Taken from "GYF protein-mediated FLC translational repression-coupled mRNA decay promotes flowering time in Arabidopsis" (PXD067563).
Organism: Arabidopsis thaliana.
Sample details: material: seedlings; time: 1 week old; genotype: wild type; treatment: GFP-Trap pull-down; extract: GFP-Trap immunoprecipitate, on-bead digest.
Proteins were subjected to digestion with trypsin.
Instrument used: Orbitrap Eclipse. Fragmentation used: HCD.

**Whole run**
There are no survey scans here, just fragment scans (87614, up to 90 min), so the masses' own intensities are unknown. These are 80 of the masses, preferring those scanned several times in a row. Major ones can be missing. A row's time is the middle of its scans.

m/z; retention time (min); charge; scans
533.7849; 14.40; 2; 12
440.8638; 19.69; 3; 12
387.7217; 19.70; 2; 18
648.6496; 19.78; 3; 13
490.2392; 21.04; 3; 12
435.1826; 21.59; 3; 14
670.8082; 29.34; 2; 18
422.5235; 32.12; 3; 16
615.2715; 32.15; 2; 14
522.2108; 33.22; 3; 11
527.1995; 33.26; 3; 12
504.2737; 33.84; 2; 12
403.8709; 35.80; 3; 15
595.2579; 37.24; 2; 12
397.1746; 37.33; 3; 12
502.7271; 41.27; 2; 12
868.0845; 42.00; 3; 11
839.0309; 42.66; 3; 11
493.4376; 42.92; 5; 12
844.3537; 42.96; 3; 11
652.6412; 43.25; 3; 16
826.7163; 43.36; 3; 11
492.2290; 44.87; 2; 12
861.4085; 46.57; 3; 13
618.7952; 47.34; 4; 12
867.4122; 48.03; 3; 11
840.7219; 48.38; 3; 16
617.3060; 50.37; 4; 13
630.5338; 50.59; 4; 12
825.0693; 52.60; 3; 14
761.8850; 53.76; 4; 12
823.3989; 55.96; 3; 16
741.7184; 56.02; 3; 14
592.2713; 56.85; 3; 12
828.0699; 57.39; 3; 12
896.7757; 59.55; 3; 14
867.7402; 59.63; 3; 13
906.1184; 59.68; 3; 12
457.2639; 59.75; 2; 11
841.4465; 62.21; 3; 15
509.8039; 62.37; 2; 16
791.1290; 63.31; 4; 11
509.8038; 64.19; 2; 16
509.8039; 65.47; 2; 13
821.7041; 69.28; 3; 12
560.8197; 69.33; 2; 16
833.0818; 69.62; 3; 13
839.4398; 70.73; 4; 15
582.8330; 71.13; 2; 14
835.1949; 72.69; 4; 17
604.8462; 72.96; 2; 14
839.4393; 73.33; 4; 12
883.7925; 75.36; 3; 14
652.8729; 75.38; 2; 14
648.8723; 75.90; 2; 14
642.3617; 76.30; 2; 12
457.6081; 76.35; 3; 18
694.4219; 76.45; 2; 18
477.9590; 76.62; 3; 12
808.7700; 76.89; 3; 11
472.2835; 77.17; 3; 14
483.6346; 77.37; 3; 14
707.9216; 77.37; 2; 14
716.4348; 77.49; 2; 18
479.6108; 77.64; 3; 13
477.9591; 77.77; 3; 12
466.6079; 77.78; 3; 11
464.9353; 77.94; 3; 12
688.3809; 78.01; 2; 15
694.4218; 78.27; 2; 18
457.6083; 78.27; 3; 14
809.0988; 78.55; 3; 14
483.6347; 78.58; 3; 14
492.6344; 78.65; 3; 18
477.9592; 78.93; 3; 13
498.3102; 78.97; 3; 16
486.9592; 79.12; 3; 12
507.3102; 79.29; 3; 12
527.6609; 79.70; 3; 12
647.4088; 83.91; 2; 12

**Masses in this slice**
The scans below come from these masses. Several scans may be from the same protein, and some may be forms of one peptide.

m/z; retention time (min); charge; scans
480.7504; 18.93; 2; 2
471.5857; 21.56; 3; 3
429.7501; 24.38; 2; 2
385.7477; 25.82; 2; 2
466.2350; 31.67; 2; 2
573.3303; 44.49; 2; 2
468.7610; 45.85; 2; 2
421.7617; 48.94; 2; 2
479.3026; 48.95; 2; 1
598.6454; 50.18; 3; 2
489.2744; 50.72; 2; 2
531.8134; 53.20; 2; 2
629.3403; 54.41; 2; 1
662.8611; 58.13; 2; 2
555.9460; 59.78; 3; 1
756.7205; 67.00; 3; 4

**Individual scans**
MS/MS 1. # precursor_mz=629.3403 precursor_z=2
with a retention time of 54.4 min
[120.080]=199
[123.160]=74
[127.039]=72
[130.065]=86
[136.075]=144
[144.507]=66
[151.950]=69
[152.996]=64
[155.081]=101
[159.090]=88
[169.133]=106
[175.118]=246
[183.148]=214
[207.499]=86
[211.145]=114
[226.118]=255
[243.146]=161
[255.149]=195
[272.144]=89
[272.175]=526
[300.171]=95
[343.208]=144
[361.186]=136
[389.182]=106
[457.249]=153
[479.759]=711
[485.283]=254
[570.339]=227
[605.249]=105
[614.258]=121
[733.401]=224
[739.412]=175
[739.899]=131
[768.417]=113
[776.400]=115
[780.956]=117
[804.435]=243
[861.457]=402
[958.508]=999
Possible identities:
- WLPGAYLNPAR: 99%
Annotated peaks: 136.075 [Imm-Y], 155.081 [internal PG], 159.090 [Imm-W], 175.118 [y1], 183.148 [internal LP-CO], 211.145 [internal LP], 226.118 [internal PGA], 272.175 [a2], 300.171 [b2], 343.208 [y3], 389.182 [internal PGAY], 457.249 [y4], 479.759 [y9²⁺], 570.339 [y5], 733.401 [y6], 804.435 [y7], 861.457 [y8], 958.508 [y9]

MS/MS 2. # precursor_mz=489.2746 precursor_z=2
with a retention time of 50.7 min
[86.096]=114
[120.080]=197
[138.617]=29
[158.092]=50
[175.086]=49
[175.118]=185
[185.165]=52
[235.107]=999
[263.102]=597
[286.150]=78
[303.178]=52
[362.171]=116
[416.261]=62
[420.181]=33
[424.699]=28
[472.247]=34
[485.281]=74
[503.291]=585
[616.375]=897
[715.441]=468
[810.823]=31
Possible identities:
- DFVLSIQR: 99%
Annotated peaks: 86.096 [Imm-L/I], 120.080 [Imm-F], 158.092 [y1-NH3], 175.118 [y1], 235.107 [a2], 263.102 [b2], 286.150 [y2-NH3], 303.178 [y2], 362.171 [b3], 416.261 [y3], 485.281 [y4-H2O], 503.291 [y4], 616.375 [y5], 715.441 [y6]

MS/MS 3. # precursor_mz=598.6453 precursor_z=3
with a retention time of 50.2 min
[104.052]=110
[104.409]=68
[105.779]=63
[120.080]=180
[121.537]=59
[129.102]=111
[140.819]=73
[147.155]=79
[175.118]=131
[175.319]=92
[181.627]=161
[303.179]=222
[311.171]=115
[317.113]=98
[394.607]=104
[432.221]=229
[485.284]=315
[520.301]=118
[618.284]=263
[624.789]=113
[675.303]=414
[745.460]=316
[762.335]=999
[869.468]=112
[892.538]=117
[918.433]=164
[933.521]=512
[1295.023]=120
Possible identities:
- KGLLYLGMGVSGGEEGAR: 99%
Annotated peaks: 104.052 [Imm-M], 175.118 [y1], 303.179 [y3], 432.221 [y4], 618.284 [y6], 675.303 [y7], 745.460 [b7], 762.335 [y8], 918.433 [y10], 933.521 [b9]

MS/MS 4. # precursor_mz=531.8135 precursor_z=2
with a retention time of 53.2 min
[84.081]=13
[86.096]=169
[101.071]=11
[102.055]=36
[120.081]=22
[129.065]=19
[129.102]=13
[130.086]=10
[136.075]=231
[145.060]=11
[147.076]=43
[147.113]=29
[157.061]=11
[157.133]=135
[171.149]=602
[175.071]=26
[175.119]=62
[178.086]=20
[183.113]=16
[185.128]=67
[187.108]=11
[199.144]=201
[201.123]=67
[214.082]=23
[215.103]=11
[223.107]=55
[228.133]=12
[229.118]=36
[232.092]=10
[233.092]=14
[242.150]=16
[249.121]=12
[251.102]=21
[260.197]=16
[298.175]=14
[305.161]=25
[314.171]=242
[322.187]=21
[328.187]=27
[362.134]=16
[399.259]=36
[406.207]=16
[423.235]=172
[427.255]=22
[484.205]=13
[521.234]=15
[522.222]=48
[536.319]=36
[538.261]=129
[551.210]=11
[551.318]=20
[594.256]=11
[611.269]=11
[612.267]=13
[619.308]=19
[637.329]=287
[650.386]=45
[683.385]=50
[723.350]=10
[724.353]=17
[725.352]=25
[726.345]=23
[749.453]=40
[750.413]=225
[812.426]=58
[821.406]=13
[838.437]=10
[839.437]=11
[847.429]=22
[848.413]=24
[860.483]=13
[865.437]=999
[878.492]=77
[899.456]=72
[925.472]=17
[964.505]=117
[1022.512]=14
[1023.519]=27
Possible identities:
- ALEVVQYLK: 50%
- ALEVVQYIK: 50%
Annotated peaks (first sequence): 84.081 [Imm-K-NH3], 86.096 [Imm-L/I], 101.071 [Imm-Q], 102.055 [Imm-E], 129.102 [y1-H2O], 130.086 [y1-NH3], 136.075 [Imm-Y], 147.113 [y1], 157.133 [a2], 185.128 [b2], 260.197 [y2], 314.171 [b3], 328.187 [internal EVV], 551.318 [y4], 650.386 [y5], 749.453 [y6], 860.483 [y7-H2O], 878.492 [y7]
Likely also present: VVDIVDTFR, charge 2, m/z 532.29; its peaks: 175.119 [y1], 199.144 [b2], 322.187 [y2], 423.235 [y3], 427.255 [b4], 538.261 [y4], 637.329 [y5], 750.413 [y6], 865.437 [y7], 964.505 [y8]

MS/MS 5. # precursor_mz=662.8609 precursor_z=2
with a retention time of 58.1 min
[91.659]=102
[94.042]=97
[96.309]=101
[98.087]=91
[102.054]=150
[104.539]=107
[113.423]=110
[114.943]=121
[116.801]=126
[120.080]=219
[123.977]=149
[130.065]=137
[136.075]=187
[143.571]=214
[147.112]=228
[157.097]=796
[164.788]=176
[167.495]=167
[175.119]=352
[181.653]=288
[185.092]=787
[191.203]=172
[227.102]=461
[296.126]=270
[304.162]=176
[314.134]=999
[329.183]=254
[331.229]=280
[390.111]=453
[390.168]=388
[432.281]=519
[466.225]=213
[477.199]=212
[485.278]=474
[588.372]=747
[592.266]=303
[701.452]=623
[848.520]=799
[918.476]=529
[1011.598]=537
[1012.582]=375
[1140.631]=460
Possible identities:
- SPEYFIGVTAIK: 99%
Annotated peaks: 102.054 [Imm-E], 120.080 [Imm-F], 136.075 [Imm-Y], 147.112 [y1], 157.097 [a2], 185.092 [b2], 227.102 [internal PE], 296.126 [b3-H2O], 314.134 [b3], 329.183 [internal GVTA], 331.229 [y3], 390.168 [internal PEY], 432.281 [y4], 477.199 [b4], 588.372 [y6], 701.452 [y7], 848.520 [y8], 1011.598 [y9], 1140.631 [y10]

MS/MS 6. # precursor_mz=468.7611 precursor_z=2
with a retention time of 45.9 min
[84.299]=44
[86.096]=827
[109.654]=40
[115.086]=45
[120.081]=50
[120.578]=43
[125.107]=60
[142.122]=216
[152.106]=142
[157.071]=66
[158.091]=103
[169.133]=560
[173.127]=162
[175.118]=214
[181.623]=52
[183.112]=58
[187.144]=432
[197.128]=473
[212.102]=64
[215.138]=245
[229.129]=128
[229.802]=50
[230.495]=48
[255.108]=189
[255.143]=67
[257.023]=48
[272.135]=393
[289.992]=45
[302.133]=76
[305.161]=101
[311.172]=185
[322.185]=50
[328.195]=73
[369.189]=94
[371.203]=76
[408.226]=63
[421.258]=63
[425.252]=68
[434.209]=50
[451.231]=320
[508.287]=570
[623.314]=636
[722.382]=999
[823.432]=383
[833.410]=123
Possible identities:
- LTVDSVFR: 99%
Annotated peaks: 86.096 [Imm-L/I], 120.081 [Imm-F], 158.091 [y1-NH3], 175.118 [y1], 187.144 [a2], 197.128 [b2-H2O], 215.138 [b2], 302.133 [internal VDS], 305.161 [y2-NH3], 322.185 [y2], 421.258 [y3], 508.287 [y4], 623.314 [y5], 722.382 [y6], 823.432 [y7]

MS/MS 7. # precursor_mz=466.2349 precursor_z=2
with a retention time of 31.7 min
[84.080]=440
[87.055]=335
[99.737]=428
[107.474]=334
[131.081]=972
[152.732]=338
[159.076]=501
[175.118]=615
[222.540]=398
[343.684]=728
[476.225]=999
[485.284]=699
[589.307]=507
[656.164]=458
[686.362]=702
Possible identities:
- SASPIWDR: 99%
Annotated peaks: 131.081 [a2], 159.076 [b2], 175.118 [y1], 343.684 [y5²⁺], 476.225 [y3], 589.307 [y4], 686.362 [y5]

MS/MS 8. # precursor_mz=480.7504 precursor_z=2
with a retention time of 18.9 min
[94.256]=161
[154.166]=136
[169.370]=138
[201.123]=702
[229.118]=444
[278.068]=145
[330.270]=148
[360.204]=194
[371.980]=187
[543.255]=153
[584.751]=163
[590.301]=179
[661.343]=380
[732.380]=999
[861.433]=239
Possible identities:
- VEAAMVNAR: 99%
Annotated peaks: 201.123 [a2], 229.118 [b2], 360.204 [y3], 590.301 [y5], 661.343 [y6], 732.380 [y7], 861.433 [y8]

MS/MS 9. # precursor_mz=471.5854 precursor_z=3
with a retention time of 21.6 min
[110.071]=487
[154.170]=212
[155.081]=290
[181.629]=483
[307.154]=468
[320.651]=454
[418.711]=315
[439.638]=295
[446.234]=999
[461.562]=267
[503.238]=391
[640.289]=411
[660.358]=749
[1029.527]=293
Possible identities:
- HHIDHITIPSSR: 90%
Annotated peaks: 110.071 [Imm-H], 320.651 [b5²⁺], 418.711 [b7-H2O²⁺], 446.234 [y4], 503.238 [b4], 640.289 [b5], 660.358 [y6]

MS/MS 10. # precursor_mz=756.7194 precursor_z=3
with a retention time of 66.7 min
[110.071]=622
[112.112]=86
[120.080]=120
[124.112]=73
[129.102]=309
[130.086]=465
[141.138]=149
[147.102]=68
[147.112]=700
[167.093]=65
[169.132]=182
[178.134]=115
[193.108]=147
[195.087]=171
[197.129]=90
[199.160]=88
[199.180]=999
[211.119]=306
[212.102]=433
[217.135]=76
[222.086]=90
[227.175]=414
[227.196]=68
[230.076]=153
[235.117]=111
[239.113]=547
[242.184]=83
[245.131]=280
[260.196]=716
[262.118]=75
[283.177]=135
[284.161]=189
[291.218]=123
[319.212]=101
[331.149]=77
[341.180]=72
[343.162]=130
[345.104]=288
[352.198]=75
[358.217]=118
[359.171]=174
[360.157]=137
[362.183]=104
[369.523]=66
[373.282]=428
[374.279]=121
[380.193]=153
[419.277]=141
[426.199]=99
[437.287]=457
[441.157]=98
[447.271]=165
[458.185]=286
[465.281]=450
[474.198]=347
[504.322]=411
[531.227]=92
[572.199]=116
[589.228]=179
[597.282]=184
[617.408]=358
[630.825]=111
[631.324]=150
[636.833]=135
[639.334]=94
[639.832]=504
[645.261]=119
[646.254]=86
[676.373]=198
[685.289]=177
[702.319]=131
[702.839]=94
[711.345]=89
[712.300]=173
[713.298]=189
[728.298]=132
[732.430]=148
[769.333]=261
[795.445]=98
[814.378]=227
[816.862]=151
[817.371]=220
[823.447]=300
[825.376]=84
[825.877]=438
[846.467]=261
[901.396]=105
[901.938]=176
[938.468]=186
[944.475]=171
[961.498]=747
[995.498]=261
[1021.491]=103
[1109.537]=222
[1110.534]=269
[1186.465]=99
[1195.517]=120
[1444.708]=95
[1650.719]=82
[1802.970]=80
Possible identities: not identified

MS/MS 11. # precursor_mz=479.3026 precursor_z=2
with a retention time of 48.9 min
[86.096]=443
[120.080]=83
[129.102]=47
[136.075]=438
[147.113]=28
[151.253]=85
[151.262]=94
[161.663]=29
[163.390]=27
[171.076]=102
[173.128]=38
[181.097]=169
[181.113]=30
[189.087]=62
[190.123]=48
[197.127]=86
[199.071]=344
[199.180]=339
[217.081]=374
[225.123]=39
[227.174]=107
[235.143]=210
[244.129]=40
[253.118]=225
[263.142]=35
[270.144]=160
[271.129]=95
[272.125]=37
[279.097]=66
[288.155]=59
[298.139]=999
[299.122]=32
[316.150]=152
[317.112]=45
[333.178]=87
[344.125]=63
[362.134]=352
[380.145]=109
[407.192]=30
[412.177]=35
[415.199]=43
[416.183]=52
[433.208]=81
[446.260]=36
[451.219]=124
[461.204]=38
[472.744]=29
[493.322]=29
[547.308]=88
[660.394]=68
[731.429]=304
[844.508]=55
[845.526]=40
Possible identities:
- LLALTIGEK: 99%
Annotated peaks: 86.096 [Imm-L/I], 129.102 [y1-H2O], 147.113 [y1], 199.180 [a2], 227.174 [b2], 316.150 [y3-NH3], 333.178 [y3], 446.260 [y4], 547.308 [y5], 660.394 [y6], 731.429 [y7], 844.508 [y8]

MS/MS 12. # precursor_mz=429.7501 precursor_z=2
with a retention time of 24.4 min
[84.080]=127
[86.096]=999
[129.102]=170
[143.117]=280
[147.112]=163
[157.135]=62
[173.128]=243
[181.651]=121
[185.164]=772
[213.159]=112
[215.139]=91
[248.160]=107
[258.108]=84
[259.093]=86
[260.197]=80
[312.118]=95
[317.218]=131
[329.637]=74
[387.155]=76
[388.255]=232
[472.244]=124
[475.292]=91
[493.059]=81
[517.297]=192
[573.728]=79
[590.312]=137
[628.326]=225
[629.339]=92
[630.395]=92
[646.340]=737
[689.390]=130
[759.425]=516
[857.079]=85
Possible identities:
- VLEEAGLK: 99%
Annotated peaks: 84.080 [Imm-K-NH3], 86.096 [Imm-L/I], 129.102 [y1-H2O], 147.112 [y1], 185.164 [a2], 213.159 [b2], 258.108 [internal EAG], 259.093 [internal EE], 260.197 [y2], 317.218 [y3], 388.255 [y4], 517.297 [y5], 628.326 [y6-H2O], 646.340 [y6], 759.425 [y7]

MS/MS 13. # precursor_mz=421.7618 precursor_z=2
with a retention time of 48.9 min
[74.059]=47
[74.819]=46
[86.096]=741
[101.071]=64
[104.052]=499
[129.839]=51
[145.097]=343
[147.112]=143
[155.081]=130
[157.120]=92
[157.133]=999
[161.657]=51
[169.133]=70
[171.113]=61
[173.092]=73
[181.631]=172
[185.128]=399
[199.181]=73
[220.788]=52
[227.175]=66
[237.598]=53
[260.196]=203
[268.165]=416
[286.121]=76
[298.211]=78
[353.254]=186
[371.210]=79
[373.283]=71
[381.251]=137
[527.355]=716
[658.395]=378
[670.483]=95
Possible identities:
- ALMPGLLK: 98%
Annotated peaks: 86.096 [Imm-L/I], 104.052 [Imm-M], 147.112 [y1], 155.081 [internal PG], 157.133 [a2], 171.113 [internal GL], 185.128 [b2], 199.181 [internal LL-CO], 227.175 [internal LL], 260.196 [y2], 268.165 [internal PGL], 286.121 [internal MPG], 373.283 [y3], 381.251 [internal PGLL], 527.355 [y5], 658.395 [y6]

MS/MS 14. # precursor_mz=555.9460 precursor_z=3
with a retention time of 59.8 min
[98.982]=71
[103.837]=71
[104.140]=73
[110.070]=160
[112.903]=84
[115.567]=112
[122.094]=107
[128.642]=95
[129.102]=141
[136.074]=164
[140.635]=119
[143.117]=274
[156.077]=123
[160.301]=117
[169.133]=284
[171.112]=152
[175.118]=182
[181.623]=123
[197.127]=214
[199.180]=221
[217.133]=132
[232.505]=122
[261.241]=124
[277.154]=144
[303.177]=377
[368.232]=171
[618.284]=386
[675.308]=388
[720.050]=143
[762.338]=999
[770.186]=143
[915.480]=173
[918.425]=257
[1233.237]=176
Relative to scan 3, this peptide measures about 128.10 Da lighter. Recurring here: that scan's y1, y3, y6, y7, y8 and y10.
Possible identities:
- GLLYLGMGVSGGEEGAR: 90%
Annotated peaks: 136.074 [Imm-Y], 143.117 [a2], 171.112 [b2], 175.118 [y1], 277.154 [internal LY], 303.177 [y3], 618.284 [y6], 675.308 [y7], 762.338 [y8], 918.425 [y10]

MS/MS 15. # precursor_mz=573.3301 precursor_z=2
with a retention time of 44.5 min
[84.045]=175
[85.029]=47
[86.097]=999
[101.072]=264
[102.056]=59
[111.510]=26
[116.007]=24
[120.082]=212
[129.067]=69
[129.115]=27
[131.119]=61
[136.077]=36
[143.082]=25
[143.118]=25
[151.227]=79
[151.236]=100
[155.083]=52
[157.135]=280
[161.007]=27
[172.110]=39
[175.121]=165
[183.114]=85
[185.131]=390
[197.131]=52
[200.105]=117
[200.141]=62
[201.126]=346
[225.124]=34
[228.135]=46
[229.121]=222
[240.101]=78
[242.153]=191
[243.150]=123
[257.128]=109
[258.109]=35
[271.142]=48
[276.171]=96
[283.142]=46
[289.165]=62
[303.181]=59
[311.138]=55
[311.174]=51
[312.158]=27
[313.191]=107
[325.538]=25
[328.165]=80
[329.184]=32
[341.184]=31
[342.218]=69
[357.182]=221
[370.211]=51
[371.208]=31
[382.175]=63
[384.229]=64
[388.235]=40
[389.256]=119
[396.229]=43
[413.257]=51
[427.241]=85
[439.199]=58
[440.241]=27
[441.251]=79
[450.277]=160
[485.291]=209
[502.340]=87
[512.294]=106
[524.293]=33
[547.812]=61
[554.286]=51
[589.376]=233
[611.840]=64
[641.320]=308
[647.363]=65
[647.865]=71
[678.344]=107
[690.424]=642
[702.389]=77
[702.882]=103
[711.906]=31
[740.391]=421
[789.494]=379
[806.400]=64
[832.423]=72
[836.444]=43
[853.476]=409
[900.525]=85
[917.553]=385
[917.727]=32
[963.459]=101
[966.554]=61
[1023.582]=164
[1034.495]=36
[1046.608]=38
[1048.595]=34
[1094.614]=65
Possible identities:
- VEQVTSLLTR: 99%
Annotated peaks: 84.045 [Imm-E-H2O], 86.097 [Imm-L/I], 101.072 [Imm-Q], 102.056 [Imm-E], 129.115 [Imm-R], 175.121 [y1], 200.141 [internal QV-CO], 201.126 [a2], 228.135 [internal QV], 229.121 [b2], 276.171 [y2], 329.184 [a3], 357.182 [b3], 389.256 [y3], 450.277 [y8-H2O²⁺], 502.340 [y4], 589.376 [y5], 690.424 [y6], 740.391 [b7-NH3], 789.494 [y7], 853.476 [b8-NH3], 900.525 [y8-NH3], 917.553 [y8]
Likely also present: IAIQAGAAGIIVSNHGAR, charge 3, m/z 573.66; its peaks: 185.131 [b2], 303.181 [y3], 440.241 [y4], 554.286 [y5], 641.320 [y6], 1023.582 [y10], 1094.614 [y11]

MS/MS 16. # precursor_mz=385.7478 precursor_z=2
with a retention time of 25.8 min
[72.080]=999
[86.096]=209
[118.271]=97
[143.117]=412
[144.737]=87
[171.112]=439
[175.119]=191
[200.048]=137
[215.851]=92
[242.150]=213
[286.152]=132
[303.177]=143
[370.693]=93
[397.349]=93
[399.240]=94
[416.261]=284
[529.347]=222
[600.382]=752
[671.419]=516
Possible identities:
- VAALLQR: 99%
Annotated peaks: 72.080 [Imm-V], 86.096 [Imm-L/I], 143.117 [a2], 171.112 [b2], 175.119 [y1], 242.150 [b3], 286.152 [y2-NH3], 303.177 [y2], 416.261 [y3], 529.347 [y4], 600.382 [y5], 671.419 [y6]

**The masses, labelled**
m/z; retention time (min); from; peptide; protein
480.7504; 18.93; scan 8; VEAAMVNAR; EMB1467
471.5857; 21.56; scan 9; HHIDHITIPSSR; At4g10320
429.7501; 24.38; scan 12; VLEEAGLK; PGD3
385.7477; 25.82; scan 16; VAALLQR; VLN4 (or a close relative)
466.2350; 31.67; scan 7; SASPIWDR; LACS6
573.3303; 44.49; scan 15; VEQVTSLLTR; At1g72550
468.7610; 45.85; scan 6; LTVDSVFR; GWD3
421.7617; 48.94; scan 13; ALMPGLLK; At1g72550
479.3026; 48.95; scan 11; LLALTIGEK; VLN4
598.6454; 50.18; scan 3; KGLLYLGMGVSGGEEGAR; PGD3 (or a close relative)
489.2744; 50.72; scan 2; DFVLSIQR; PGD3 (or a close relative)
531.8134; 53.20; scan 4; ALEVVQYLK (I or L uncertain); VLN4 (or a close relative)
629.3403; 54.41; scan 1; WLPGAYLNPAR; AAE17
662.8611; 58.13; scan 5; SPEYFIGVTAIK; hypothetical protein (A0A7G2DQB0)
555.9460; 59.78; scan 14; GLLYLGMGVSGGEEGAR; PGD3 (or a close relative)
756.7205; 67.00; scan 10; unknown; -

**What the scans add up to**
- Scans 2, 3, 12 and 14: 4 peptides of 6-phosphogluconate dehydrogenase, decarboxylating 3, chloroplastic (PGD3, Q9FFR3). These scans cover residues 65-72, 124-141 and 308-315 of its 487 residues. 3 of the peptides could also come from a close relative.
- Scans 4, 11 and 16: 3 peptides of Villin-4 (VLN4, O65570). These scans cover residues 192-200, 360-366 and 675-683 of its 974 residues. 2 of the peptides could also come from a close relative.
- Scans 13 and 15: 2 peptides of Phenylalanine--tRNA ligase beta subunit, cytoplasmic (At1g72550, Q9SGE9). These scans cover residues 325-334 and 453-460 of its 598 residues.